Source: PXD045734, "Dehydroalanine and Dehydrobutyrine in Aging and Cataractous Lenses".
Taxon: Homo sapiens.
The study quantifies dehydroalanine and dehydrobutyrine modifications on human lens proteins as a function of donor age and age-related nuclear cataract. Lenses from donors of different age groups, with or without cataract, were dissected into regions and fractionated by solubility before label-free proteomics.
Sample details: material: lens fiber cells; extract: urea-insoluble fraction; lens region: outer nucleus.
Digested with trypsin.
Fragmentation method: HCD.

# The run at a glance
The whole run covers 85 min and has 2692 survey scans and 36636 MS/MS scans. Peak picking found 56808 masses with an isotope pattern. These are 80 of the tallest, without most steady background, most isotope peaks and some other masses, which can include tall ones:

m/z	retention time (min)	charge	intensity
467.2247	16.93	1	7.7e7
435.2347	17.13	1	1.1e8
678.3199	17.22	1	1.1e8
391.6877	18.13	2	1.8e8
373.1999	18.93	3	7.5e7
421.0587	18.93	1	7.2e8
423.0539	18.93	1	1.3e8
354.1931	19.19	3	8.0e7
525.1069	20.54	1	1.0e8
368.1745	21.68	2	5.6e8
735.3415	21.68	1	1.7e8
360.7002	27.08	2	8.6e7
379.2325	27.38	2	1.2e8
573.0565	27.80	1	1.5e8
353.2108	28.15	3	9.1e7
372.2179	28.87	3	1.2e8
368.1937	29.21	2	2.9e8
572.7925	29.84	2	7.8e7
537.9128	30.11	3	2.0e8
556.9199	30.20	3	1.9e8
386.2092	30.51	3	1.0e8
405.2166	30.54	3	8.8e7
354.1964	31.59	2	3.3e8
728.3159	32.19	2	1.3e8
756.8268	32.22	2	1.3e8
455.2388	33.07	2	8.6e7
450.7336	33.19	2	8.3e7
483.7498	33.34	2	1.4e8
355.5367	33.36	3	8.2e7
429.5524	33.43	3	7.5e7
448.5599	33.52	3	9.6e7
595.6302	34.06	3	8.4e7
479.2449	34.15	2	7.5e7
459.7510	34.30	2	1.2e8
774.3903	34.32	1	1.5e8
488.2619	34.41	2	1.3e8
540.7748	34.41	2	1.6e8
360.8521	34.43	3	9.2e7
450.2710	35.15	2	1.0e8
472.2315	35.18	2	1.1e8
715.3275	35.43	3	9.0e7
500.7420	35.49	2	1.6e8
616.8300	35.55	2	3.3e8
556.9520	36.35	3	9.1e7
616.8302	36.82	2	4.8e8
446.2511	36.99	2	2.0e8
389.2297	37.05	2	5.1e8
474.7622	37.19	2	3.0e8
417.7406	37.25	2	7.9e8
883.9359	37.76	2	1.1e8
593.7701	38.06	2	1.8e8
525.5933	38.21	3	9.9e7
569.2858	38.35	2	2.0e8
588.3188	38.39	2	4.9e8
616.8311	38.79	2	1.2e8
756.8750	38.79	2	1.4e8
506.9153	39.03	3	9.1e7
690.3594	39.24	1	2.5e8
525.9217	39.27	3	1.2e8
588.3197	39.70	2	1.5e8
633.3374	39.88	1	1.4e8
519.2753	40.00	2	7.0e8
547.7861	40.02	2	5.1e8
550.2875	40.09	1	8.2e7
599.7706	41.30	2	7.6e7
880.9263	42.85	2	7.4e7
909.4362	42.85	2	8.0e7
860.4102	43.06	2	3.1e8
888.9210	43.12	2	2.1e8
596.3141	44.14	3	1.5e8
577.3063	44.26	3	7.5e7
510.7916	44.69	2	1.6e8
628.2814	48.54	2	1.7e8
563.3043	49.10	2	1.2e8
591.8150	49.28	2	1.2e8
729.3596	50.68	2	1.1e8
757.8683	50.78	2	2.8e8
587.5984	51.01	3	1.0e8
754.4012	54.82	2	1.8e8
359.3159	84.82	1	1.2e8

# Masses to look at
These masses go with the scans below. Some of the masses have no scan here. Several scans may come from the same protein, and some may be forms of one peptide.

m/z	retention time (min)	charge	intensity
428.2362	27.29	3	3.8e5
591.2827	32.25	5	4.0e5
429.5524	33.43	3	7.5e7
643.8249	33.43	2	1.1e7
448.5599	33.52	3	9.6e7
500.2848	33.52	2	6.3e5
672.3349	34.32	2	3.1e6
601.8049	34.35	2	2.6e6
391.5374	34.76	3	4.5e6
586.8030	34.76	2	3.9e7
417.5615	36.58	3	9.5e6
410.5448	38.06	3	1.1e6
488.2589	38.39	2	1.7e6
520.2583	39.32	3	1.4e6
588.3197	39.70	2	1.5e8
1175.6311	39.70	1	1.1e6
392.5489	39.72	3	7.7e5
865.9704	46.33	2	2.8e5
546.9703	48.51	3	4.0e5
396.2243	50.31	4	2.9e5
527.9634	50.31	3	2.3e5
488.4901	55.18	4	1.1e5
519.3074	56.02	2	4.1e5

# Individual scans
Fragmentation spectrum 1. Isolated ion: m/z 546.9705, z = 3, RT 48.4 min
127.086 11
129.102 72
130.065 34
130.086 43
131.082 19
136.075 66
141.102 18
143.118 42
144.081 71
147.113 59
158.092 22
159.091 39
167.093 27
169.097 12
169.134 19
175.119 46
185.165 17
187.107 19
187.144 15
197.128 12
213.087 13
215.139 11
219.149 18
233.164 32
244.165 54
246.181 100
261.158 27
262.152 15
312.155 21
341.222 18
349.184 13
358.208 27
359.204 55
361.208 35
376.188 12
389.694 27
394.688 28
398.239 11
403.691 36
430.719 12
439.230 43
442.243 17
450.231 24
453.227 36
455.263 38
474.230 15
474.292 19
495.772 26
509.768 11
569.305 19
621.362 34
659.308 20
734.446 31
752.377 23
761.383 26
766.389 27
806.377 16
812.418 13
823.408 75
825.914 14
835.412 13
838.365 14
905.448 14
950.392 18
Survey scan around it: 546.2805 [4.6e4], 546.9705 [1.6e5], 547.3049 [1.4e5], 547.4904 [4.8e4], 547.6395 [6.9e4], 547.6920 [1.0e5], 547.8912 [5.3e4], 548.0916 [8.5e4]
Candidate: SDRDK(cam)FVIFLDVK, probability 0.20; or SDRD(cam)KFVIFLDVK, probability 0.20; or SD(cam)RDKFVIFLDVK, probability 0.20; or (cam)-SDRDKFVIFLDVK, probability 0.15; or none of these, probability 0.25
These differ only in where the modification sits.
Protein: Alpha-crystallin A chain (CRYAA, P02489), if the peptide is right
What each peak is, taking the likeliest candidate: y2+ at 246.181 | y1-H2O+ at 129.102 | y1+ at 147.113 | y1-NH3+ at 130.086 | b6++ at 403.691 | b7++ at 453.227 | y3+ at 361.208 | y5+ at 621.362 | y6+ at 734.446 | b6-H2O++ at 394.688 | b5+ at 659.308 | y4+ at 474.292 | b6+ at 806.377 | b7+ at 905.448 | int(FLD) at 376.188 | b8++ at 509.768

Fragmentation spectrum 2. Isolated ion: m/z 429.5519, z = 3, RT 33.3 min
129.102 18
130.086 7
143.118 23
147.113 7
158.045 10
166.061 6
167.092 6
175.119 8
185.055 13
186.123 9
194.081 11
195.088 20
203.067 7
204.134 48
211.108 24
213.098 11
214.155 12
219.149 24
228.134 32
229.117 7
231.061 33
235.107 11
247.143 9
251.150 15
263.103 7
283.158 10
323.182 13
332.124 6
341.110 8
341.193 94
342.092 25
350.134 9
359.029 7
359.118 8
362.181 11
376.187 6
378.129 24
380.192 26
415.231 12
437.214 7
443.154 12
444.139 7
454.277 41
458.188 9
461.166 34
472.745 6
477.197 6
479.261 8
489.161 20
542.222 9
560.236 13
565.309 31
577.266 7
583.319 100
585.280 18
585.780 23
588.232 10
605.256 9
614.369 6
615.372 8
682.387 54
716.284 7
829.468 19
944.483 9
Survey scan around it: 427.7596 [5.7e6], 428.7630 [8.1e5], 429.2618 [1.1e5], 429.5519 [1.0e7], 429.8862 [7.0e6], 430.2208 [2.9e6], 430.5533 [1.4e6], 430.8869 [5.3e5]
Candidate: VQDDFVEIHGK, probability 0.99
Protein: Alpha-crystallin A chain (CRYAA, P02489)
What each peak is: y5+ at 583.319 | y3+ at 341.193 | y6+ at 682.387 | y2+ at 204.134 | y4+ at 454.277 | int(DD) at 231.061 | b2+ at 228.134 | y5-H2O+ at 565.309 | int(EIH) at 380.192 | b2-NH3+ at 211.108 | int(DDF) at 378.129 | int(FV-CO) at 219.149 | y10-NH3++ at 585.780 | int(HG) at 195.088 | y10-H2O++ at 585.280 | y1-H2O+ at 129.102 | int(IH) at 251.150 | y3-H2O+ at 323.182 | y7++ at 415.231 | int(EIH-H2O) at 362.181 | int(DF-CO) at 235.107 | y5-H2O++ at 283.158 | b5-NH3+ at 588.232 | int(FV) at 247.143 | b4+ at 458.188 | y2-H2O+ at 186.123 | b5+ at 605.256 | y8+ at 944.483 | int(QDD) at 359.118 | int(VEIH) at 479.261 | int(DD-CO) at 203.067 | int(EIHG) at 437.214 | int(DF) at 263.103 | y1-NH3+ at 130.086 | int(VE) at 229.117 | y1+ at 147.113 | int(DDFV) at 477.197 | int(FVE) at 376.187 | int(HG-CO) at 167.092 | y8++ at 472.745

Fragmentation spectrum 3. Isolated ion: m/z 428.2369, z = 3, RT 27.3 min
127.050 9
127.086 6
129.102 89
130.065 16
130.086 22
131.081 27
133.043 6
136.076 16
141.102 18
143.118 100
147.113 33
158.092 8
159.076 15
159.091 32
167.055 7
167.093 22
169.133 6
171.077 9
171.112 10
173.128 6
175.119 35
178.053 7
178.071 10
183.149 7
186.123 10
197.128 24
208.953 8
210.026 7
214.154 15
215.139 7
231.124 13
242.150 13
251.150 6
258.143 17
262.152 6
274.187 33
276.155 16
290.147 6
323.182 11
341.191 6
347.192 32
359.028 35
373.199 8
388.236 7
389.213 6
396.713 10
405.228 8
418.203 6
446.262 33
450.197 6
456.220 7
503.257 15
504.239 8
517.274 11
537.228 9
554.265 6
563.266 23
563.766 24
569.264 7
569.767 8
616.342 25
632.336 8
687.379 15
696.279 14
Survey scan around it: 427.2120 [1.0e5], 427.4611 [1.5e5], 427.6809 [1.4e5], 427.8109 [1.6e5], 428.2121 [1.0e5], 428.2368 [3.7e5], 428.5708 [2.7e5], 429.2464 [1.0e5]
Candidate: KH(cam)INTWVAEK, probability 0.25; or (cam)-KHINTWVAEK, probability 0.25; or K(cam)HINTWVAEK, probability 0.25; or none of these, probability 0.25
These differ only in where the modification sits.
Protein: Serpin B6 (SERPINB6, P35237), if the peptide is right
What each peak is, taking the likeliest candidate: y1-H2O+ at 129.102 | y1+ at 147.113 | y4+ at 446.262 | Imm-W at 159.091 | y3+ at 347.192 | y1-NH3+ at 130.086 | y2-H2O+ at 258.143 | y2+ at 276.155 | b2+ at 323.182 | y5+ at 632.336

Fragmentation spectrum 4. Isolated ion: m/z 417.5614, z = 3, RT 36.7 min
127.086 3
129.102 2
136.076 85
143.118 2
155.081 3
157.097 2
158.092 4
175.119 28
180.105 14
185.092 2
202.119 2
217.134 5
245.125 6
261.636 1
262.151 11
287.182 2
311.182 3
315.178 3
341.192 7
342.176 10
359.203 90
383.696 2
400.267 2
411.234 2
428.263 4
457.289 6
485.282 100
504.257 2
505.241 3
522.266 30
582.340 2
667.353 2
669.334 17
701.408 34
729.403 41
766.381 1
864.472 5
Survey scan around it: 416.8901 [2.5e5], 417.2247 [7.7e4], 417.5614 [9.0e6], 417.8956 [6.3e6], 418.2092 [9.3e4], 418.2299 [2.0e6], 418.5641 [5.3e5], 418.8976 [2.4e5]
Candidate: (cam)-RTLGPFYPSR, probability 0.75; or none of these, probability 0.25
Protein: Alpha-crystallin A chain (CRYAA, P02489), if the peptide is right
What each peak is: b4+ at 485.282 | y3+ at 359.203 | Imm-Y at 136.076 | b6+ at 729.403 | a6+ at 701.408 | y4+ at 522.266 | y1+ at 175.119 | y5+ at 669.334 | y3++ at 180.105 | y2+ at 262.151 | y3-NH3+ at 342.176 | y3-H2O+ at 341.192 | a4+ at 457.289 | y2-NH3+ at 245.125 | b2++ at 158.092 | b3+ at 428.263 | b2+ at 315.178 | int(GP-CO) at 127.086 | y4-NH3+ at 505.241 | int(GP) at 155.081 | a3+ at 400.267 | int(PS) at 185.092 | int(PS-CO) at 157.097 | a2+ at 287.182 | y4-H2O+ at 504.257 | y6++ at 383.696 | b3-NH3+ at 411.234 | b5+ at 582.340 | y6+ at 766.381 | y4++ at 261.636

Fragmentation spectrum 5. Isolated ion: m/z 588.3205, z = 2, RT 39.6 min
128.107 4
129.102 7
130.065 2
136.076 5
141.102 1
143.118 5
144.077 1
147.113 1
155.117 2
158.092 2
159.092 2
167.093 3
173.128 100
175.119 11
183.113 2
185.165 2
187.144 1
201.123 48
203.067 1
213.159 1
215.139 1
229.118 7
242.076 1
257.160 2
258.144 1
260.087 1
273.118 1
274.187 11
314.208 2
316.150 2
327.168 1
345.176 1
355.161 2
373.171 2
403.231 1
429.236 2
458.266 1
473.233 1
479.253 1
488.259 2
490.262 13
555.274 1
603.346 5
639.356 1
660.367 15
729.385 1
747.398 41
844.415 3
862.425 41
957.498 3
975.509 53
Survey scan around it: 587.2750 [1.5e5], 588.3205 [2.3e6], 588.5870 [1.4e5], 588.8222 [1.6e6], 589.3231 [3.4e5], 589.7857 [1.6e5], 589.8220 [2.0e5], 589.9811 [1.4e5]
Candidate: TVLDSGISEVR, probability 0.99
Protein: Alpha-crystallin A chain (CRYAA, P02489)
What each peak is: a2+ at 173.128 | y9+ at 975.509 | b2+ at 201.123 | y8+ at 862.425 | y7+ at 747.398 | y6+ at 660.367 | y4+ at 490.262 | y1+ at 175.119 | y2+ at 274.187 | int(LD) at 229.118 | y5+ at 603.346 | y8-H2O+ at 844.415 | y9-H2O+ at 957.498 | int(LDS) at 316.150 | b3+ at 314.208 | int(VL-CO) at 185.165 | b2-H2O+ at 183.113 | y1-NH3+ at 158.092 | int(LDSG) at 373.171 | b4+ at 429.236 | y9++ at 488.259 | y2-NH3+ at 257.160 | y3+ at 403.231 | int(VL) at 213.159 | y7-H2O+ at 729.385 | y4-NH3+ at 473.233 | int(DSG) at 260.087 | y9-H2O++ at 479.253 | int(SGI) at 258.144 | int(SGIS) at 345.176 | int(DS) at 203.067 | int(DSG-H2O) at 242.076 | b6-H2O+ at 555.274

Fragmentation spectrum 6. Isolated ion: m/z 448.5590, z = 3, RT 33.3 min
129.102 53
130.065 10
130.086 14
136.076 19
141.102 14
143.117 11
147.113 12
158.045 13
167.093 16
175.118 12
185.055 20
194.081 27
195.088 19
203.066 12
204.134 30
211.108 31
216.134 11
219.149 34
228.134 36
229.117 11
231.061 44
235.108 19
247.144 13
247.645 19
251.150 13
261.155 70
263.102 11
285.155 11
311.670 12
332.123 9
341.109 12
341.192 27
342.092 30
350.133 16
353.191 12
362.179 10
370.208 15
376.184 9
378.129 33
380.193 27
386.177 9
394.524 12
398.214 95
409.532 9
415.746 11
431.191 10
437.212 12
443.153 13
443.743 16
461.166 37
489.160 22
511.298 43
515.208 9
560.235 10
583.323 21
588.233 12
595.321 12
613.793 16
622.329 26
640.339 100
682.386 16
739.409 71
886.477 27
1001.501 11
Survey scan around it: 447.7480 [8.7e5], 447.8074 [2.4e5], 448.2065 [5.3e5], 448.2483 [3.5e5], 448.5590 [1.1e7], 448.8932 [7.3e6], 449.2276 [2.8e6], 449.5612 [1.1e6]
Compared with scan 2, the neutral mass is about 57.02 Da heavier. Shared peaks include scan 2's b2+, y1+ and y2+. Moved by the same mass, divided by the ion's charge: scan 2's y3+ to 398.214, y4+ to 511.298, y5+ to 640.339, y6+ to 739.409, y7++ to 443.743.
Candidate: VQDDFVEIH(cam)GK, probability 0.70; or none of these, probability 0.30
Protein: Alpha-crystallin A chain (CRYAA, P02489), if the peptide is right
What each peak is: y5+ at 640.339 | y3+ at 398.214 | y6+ at 739.409 | y1-H2O+ at 129.102 | y4+ at 511.298 | b2+ at 228.134 | int(DDF) at 378.129 | b2-NH3+ at 211.108 | y2+ at 204.134 | y7+ at 886.477 | y5-H2O+ at 622.329 | y7++ at 443.743 | y10-H2O++ at 613.793 | y6++ at 370.208 | y1-NH3+ at 130.086 | y5-H2O++ at 311.670 | b5-NH3+ at 588.233 | int(EIH(cam)) at 437.212 | y1+ at 147.113 | y8+ at 1001.501 | int(FVE) at 376.184

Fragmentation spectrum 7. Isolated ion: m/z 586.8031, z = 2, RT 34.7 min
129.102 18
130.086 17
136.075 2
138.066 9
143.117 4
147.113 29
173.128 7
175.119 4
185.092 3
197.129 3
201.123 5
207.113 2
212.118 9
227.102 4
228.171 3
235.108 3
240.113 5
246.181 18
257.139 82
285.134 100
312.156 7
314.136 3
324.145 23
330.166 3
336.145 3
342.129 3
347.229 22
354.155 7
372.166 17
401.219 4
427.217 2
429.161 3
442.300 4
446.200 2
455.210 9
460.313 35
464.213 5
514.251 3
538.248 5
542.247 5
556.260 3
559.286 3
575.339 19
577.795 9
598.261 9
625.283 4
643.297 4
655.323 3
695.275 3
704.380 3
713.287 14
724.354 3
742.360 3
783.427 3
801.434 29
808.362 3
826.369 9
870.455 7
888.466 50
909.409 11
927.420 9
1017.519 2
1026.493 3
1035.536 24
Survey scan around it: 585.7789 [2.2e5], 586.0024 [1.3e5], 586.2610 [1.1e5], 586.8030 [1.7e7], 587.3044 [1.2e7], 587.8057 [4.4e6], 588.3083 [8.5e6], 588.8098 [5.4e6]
Candidate: HFSPEDLTVK, probability 0.99
Protein: Alpha-crystallin A chain (CRYAA, P02489)
What each peak is: b2+ at 285.134 | a2+ at 257.139 | y8+ at 888.466 | y4+ at 460.313 | y1+ at 147.113 | y7+ at 801.434 | y9+ at 1035.536 | y3+ at 347.229 | y5+ at 575.339 | y2+ at 246.181 | y1-H2O+ at 129.102 | y1-NH3+ at 130.086 | b3+ at 372.166 | b6+ at 713.287 | b8-H2O+ at 909.409 | b8+ at 927.420 | prec-H2O++ at 577.795 | b8-H2O++ at 455.210 | b7+ at 826.369 | b5+ at 598.261 | b3-H2O+ at 354.155 | int(DLT-H2O) at 312.156 | y8-H2O+ at 870.455 | int(TV-CO) at 173.128 | b8++ at 464.213 | int(TV) at 201.123 | y4-H2O+ at 442.300 | y7++ at 401.219 | int(PE) at 227.102 | int(PED) at 342.129 | b9+ at 1026.493 | y7-H2O+ at 783.427 | y6+ at 704.380 | int(FS) at 235.108 | int(PEDLT) at 556.260 | int(SP) at 185.092 | int(SPED) at 429.161 | y2-H2O+ at 228.171 | int(SPE) at 314.136 | b7-H2O+ at 808.362 | b6-H2O+ at 695.275 | int(DLT) at 330.166 | int(FS-CO) at 207.113 | y9-H2O+ at 1017.519

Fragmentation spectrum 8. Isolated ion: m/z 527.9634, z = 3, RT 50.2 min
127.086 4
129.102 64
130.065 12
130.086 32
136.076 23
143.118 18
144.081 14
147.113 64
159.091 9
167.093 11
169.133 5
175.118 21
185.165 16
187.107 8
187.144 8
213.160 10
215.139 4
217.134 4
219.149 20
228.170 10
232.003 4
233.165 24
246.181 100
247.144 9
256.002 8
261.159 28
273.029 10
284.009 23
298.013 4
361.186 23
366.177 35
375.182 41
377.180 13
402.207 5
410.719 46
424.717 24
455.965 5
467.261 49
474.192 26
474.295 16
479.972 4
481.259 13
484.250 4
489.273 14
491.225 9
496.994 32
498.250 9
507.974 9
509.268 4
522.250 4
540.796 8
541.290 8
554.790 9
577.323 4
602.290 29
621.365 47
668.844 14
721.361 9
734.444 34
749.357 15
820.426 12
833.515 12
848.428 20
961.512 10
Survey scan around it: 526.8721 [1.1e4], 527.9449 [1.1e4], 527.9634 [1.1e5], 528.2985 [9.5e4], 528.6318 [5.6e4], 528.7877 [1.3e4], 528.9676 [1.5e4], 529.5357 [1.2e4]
Candidate: SDRDKFVIFLDVK, probability 0.99
Protein: Alpha-crystallin A chain (CRYAA, P02489)
What each peak is: y2+ at 246.181 | y1-H2O+ at 129.102 | y1+ at 147.113 | y5+ at 621.365 | b6++ at 375.182 | b6-H2O++ at 366.177 | y6+ at 734.444 | y1-NH3+ at 130.086 | b5+ at 602.290 | int(IF) at 261.159 | b4+ at 474.192 | int(IF-CO) at 233.165 | b7++ at 424.717 | int(FV-CO) at 219.149 | b7+ at 848.428 | int(VI-CO) at 185.165 | y4+ at 474.295 | b6+ at 749.357 | int(IFLD) at 489.273 | b11++ at 668.844 | b8++ at 481.259 | y7+ at 833.515 | a7+ at 820.426 | int(VI) at 213.160 | b8+ at 961.512 | y2-H2O+ at 228.170 | a6+ at 721.361 | b9++ at 554.790 | int(FV) at 247.144

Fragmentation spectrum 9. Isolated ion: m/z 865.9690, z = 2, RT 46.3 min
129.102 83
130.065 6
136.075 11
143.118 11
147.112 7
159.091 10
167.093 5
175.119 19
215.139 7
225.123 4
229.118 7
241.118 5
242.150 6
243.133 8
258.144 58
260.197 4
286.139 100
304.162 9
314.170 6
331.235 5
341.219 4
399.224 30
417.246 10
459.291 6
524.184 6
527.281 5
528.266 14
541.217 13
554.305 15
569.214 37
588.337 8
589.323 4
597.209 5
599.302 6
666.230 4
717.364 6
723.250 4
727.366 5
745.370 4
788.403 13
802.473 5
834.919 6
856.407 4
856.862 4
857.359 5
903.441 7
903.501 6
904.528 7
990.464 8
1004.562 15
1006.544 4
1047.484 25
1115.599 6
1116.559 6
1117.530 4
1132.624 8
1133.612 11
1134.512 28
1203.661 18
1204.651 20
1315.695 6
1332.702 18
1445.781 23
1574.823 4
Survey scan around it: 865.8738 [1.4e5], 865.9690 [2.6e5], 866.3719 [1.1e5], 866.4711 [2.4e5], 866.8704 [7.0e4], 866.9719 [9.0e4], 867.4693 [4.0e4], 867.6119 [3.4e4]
Candidate: VEGLQ(deam)AQALYPWRAK, probability 0.95
Protein: Intersectin-1 (ITSN1, Q15811)
What each peak is: b3+ at 286.139 | y1-H2O+ at 129.102 | a3+ at 258.144 | b4+ at 399.224 | y12+ at 1445.781 | y10+ at 1203.661 | y11+ at 1332.702 | y8+ at 1004.562 | b5+ at 528.266 | Imm-Y at 136.075 | Imm-W at 159.091 | y9+ at 1132.624 | int(LQ(deam)) at 243.133 | int(LQ(deam)-CO) at 215.139 | y1+ at 147.112 | b2+ at 229.118 | int(LQ(deam)A) at 314.170 | b6+ at 599.302 | y9-NH3+ at 1115.599 | b7+ at 727.366

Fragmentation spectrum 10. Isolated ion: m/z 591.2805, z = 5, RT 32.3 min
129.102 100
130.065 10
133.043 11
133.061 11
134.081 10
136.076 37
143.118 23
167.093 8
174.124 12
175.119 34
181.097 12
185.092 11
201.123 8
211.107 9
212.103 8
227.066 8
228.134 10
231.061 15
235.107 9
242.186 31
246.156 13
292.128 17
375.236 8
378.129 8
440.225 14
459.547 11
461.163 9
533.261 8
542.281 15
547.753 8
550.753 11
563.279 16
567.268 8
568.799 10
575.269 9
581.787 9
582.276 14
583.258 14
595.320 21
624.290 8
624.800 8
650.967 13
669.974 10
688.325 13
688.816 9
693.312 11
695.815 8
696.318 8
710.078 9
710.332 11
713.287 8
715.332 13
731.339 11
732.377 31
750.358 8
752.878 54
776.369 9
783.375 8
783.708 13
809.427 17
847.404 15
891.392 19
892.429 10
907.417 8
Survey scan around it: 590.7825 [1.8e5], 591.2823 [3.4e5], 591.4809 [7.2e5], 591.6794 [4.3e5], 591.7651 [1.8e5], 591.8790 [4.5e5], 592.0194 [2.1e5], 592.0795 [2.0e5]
Candidate: VQDDFVEIHGK(cm)HNERQDDHGYISR, probability 0.30; or none of these, probability 0.70
Protein: Alpha-crystallin A chain (CRYAA, P02489), if the peptide is right
What each peak is: Imm-Y at 136.076 | y1+ at 175.119 | y6+ at 732.377 | y5+ at 595.320 | y7+ at 847.404 | y19+++ 13C at 783.708 | y11++ at 688.325 | b2+ at 228.134 | b2-NH3+ at 211.107 | y18+++ at 750.358 | y3+ at 375.236 | y19+++ at 783.375 | int(DDF) at 378.129

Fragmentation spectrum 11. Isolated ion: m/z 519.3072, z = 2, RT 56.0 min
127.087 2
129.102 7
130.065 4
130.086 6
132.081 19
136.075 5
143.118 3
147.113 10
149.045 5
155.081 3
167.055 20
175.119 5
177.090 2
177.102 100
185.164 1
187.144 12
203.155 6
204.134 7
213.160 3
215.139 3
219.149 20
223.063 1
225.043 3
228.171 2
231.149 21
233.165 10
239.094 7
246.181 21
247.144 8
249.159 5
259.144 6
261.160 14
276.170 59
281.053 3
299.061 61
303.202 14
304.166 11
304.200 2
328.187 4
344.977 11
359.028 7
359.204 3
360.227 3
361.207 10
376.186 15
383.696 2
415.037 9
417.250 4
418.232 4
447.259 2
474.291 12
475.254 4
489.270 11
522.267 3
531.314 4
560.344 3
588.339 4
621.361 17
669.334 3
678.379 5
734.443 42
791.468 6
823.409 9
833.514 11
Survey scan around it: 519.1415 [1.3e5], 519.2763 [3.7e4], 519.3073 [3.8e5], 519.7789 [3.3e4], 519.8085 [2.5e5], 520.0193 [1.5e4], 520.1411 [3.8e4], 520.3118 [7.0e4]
Candidate: (cam)-FVIFLDVK, probability 0.40; or none of these, probability 0.60
Protein: Alpha-crystallin A chain (CRYAA, P02489), if the peptide is right
What each peak is: a1+ at 177.102 | a2+ at 276.170 | y6+ at 734.443 | y2+ at 246.181 | y5+ at 621.361 | int(FLD) at 376.186 | int(IF) at 261.160 | y4+ at 474.291 | y7+ at 833.514 | int(IFLD) at 489.270 | b2+ at 304.166 | int(IF-CO) at 233.165 | y3+ at 361.207 | y1+ at 147.113 | y1-H2O+ at 129.102 | y1-NH3+ at 130.086 | int(FLDV) at 475.254 | int(LDV) at 328.187 | b3+ at 417.250 | int(VIF) at 360.227 | int(VI) at 213.160 | y2-H2O+ at 228.171 | int(VI-CO) at 185.164

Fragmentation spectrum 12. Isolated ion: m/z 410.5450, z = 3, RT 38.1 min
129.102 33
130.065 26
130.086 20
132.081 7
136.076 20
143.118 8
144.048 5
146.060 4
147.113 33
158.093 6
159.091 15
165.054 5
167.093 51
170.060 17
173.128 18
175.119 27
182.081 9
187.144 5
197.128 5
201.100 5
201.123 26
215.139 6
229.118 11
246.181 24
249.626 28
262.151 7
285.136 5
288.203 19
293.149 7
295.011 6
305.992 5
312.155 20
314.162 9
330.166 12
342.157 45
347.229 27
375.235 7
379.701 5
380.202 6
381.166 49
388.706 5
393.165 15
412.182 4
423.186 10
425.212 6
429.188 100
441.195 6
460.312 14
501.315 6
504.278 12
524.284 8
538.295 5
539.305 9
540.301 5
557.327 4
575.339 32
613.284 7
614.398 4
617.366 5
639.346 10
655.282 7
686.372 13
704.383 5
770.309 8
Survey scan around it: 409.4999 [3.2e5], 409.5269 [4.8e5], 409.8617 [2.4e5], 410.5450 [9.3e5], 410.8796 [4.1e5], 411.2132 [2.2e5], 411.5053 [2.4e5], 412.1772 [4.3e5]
Candidate: (cam)-HFSPEDLTVK, probability 0.45; or H(cam)FSPEDLTVK, probability 0.25; or none of these, probability 0.30
These differ only in where the modification sits.
Protein: Alpha-crystallin A chain (CRYAA, P02489), if the peptide is right
What each peak is, taking the likeliest candidate: b3+ at 429.188 | a1+ at 167.093 | b2+ at 342.157 | y1-H2O+ at 129.102 | y1+ at 147.113 | y5+ at 575.339 | y3+ at 347.229 | int(TV) at 201.123 | y2+ at 246.181 | y1-NH3+ at 130.086 | int(DLT-H2O) at 312.155 | int(TV-CO) at 173.128 | y4+ at 460.312 | y6-H2O+ at 686.372 | int(DLT) at 330.166 | int(DL) at 229.118 | a2+ at 314.162 | b6+ at 770.309 | b5+ at 655.282 | int(LT) at 215.139 | y6+ at 704.383 | int(LT-H2O) at 197.128 | int(LT-CO) at 187.144 | y5-H2O+ at 557.327

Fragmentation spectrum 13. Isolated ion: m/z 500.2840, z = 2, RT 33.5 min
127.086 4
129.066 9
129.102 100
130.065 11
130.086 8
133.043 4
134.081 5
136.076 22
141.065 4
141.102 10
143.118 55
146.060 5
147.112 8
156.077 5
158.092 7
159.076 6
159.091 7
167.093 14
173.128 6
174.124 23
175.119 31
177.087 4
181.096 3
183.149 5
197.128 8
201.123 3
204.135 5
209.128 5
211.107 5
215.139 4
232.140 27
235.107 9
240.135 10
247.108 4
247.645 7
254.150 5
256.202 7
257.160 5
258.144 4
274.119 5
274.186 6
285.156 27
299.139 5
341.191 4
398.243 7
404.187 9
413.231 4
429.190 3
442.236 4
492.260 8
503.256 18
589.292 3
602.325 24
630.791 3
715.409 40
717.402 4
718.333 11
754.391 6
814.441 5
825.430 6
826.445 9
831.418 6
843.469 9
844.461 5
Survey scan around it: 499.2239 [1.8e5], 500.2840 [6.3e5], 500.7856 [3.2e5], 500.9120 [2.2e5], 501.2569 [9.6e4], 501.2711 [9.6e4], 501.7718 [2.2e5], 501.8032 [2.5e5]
Candidate: (cam)-VQLVVGDGR, probability 0.90
Protein: Protein-L-isoaspartate(D-aspartate) O-methyltransferase (PCMT1, P22061)
What each peak is: a1+ at 129.102 | y7+ at 715.409 | y1+ at 175.119 | b2+ at 285.156 | y2+ at 232.140 | y6+ at 602.325 | y5+ at 503.256 | y8+ at 843.469 | y8-NH3+ at 826.445 | y4+ at 404.187 | y1-NH3+ at 158.092 | b3+ at 398.243 | a2+ at 257.160 | y8-H2O++ at 413.231

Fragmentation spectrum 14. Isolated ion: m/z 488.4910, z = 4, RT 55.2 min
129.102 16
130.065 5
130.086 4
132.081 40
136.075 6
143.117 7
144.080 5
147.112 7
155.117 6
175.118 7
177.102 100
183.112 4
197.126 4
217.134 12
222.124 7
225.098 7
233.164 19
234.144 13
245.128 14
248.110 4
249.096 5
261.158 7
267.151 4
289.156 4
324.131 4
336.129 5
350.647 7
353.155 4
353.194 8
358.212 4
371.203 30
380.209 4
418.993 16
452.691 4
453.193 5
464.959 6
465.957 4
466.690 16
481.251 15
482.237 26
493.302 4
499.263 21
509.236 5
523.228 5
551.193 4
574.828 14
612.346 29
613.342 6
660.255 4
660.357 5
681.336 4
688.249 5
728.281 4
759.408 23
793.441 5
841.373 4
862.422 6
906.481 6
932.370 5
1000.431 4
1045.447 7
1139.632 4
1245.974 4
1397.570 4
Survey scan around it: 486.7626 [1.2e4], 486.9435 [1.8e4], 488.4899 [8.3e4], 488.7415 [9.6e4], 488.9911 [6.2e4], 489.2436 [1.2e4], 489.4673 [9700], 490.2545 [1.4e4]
Candidate: (cam)-FC(cam)ADHPFLFFIQHSK, probability 0.65; or none of these, probability 0.35
Protein: Serpin B6 (SERPINB6, P35237), if the peptide is right
What each peak is: a1+ at 177.102 | y3+ at 371.203 | y5+ at 612.346 | y4-NH3+ at 482.237 | y6+ at 759.408 | y4+ at 499.263 | int(FL-CO) at 233.164 | b7++ at 466.690 | y1-H2O+ at 129.102 | y4-H2O+ at 481.251 | int(PF) at 245.128 | y2+ at 234.144 | int(PF-CO) at 217.134 | y3-H2O+ at 353.194 | y1+ at 147.112 | b8+ at 1045.447 | int(FL) at 261.158 | int(HS) at 225.098 | y7+ at 906.481 | b8++ at 523.228 | b5+ at 688.249 | b7+ at 932.370 | y1-NH3+ at 130.086 | int(QHS) at 353.155 | int(ADH) at 324.131 | y6++ at 380.209 | b4+ at 551.193 | a5+ at 660.255 | int(PFL) at 358.212

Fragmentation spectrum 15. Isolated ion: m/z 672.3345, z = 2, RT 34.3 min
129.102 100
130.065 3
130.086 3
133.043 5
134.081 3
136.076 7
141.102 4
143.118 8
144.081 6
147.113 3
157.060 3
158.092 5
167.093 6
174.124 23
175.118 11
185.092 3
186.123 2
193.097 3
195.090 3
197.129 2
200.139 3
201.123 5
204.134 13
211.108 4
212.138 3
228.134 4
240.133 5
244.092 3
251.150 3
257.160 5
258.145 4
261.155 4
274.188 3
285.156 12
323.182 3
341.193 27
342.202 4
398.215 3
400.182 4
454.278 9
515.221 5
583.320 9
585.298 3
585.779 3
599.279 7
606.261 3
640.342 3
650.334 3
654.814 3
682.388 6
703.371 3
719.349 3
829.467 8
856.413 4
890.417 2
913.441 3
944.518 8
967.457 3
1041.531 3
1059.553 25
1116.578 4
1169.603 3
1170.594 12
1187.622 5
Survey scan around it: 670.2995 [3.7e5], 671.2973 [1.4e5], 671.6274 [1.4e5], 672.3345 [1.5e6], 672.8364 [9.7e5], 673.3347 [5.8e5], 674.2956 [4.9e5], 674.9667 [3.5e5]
Against scan 2, this peptide measures about 57.02 Da heavier. Shared peaks include scan 2's y1+, y2+, y3+, y4+, y5+ and y6+. Moved by the same mass: that scan's b2+ to 285.156.
Candidate: (cam)-VQDDFVEIHGK, probability 0.65; or VQD(cam)DFVEIHGK, probability 0.10; or none of these, probability 0.25
These differ only in where the modification sits.
Protein: Alpha-crystallin A chain (CRYAA, P02489), if the peptide is right
What each peak is, taking the likeliest candidate: a1+ at 129.102 | y3+ at 341.193 | y2+ at 204.134 | b2+ at 285.156 | y5+ at 583.320 | y4+ at 454.278 | b10++ at 599.279 | y6+ at 682.388 | a2+ at 257.160 | b3+ at 400.182 | int(VEI) at 342.202 | y1-NH3+ at 130.086 | int(IH) at 251.150 | int(QD) at 244.092 | y1+ at 147.113 | y10-NH3++ at 585.779 | y3-H2O+ at 323.182 | y2-H2O+ at 186.123

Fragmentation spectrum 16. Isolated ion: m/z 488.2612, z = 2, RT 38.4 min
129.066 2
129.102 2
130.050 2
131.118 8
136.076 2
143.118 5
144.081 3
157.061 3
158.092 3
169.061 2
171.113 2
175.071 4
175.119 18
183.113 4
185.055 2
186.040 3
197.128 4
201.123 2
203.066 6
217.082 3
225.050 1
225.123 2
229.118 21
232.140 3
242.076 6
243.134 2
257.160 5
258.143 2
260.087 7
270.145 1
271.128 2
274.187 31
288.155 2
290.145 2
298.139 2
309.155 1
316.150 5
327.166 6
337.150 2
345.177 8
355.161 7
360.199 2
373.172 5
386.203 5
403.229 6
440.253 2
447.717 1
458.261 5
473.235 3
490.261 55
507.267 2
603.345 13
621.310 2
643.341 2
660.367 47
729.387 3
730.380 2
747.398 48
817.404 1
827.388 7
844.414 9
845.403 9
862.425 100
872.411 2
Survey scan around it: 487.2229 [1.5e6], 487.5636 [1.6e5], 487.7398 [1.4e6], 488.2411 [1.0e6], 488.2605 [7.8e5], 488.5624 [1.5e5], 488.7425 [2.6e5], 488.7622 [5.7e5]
Compared with scan 5, the neutral mass is about 200.12 Da lighter. Recurring here: that scan's y1+, y2+, y3+, y4+, y5+, y6+, y7+ and y8+. Shifted by that mass: that scan's b4+ to 229.118 (b2+ here).
Candidate: LDSGISEVR, probability 0.99
Protein: Alpha-crystallin A chain (CRYAA, P02489)
What each peak is: y8+ at 862.425 | y4+ at 490.261 | y7+ at 747.398 | y6+ at 660.367 | y2+ at 274.187 | b2+ at 229.118 | y1+ at 175.119 | y5+ at 603.345 | y8-NH3+ at 845.403 | y8-H2O+ at 844.414 | a4+ at 345.177 | int(DSG) at 260.087 | b4-H2O+ at 355.161 | int(DSG-H2O) at 242.076 | int(DS) at 203.066 | y3+ at 403.229 | b4+ at 373.172 | b3+ at 316.150 | y2-NH3+ at 257.160 | int(GI-CO) at 143.118 | y3-NH3+ at 386.203 | int(DS-CO) at 175.071 | y1-NH3+ at 158.092 | int(SE) at 217.082 | y4-NH3+ at 473.235 | y7-H2O+ at 729.387 | a2+ at 201.123 | b3-H2O+ at 298.139 | int(SGI) at 258.143 | a3+ at 288.155 | int(DS-H2O) at 185.055 | int(GI) at 171.113 | y6-NH3+ at 643.341

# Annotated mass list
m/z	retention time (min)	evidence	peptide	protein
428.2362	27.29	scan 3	KH(cam)INTWVAEK (only a guess)	SERPINB6, if the peptide is right
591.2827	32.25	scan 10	VQDDFVEIHGK(cm)HNERQDDHGYISR (only a guess)	CRYAA, if the peptide is right
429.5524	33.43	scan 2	VQDDFVEIHGK	CRYAA
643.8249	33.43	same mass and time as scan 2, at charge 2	VQDDFVEIHGK	CRYAA
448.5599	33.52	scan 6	VQDDFVEIH(cam)GK (uncertain)	CRYAA, if the peptide is right
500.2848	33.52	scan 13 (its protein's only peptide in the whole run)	(cam)-VQLVVGDGR	PCMT1 (rests on one peptide)
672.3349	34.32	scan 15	(cam)-VQDDFVEIHGK (uncertain)	CRYAA, if the peptide is right
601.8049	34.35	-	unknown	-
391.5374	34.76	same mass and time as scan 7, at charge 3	HFSPEDLTVK	CRYAA
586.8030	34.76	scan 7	HFSPEDLTVK	CRYAA
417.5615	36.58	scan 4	(cam)-RTLGPFYPSR (uncertain)	CRYAA, if the peptide is right
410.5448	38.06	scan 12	(cam)-HFSPEDLTVK (only a guess)	CRYAA, if the peptide is right
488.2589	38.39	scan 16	LDSGISEVR	CRYAA
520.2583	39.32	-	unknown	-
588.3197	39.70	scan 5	TVLDSGISEVR	CRYAA
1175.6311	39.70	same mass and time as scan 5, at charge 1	TVLDSGISEVR	CRYAA
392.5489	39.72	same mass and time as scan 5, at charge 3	TVLDSGISEVR	CRYAA
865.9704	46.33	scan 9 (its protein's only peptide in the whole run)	VEGLQ(deam)AQALYPWRAK	ITSN1 (rests on one peptide)
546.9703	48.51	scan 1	SDRDK(cam)FVIFLDVK (only a guess)	CRYAA, if the peptide is right
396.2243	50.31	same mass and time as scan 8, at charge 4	SDRDKFVIFLDVK	CRYAA
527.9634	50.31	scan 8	SDRDKFVIFLDVK	CRYAA
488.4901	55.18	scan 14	(cam)-FC(cam)ADHPFLFFIQHSK (uncertain)	SERPINB6, if the peptide is right
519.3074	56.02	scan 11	(cam)-FVIFLDVK (only a guess)	CRYAA, if the peptide is right

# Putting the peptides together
- Scans 2, 5, 7, 8 and 16: 5 peptides of Alpha-crystallin A chain (CRYAA, P02489). These scans cover residues 55-99 of its 173 residues. Scans 1, 4, 6, 10, 11, 12 and 15 may belong here too.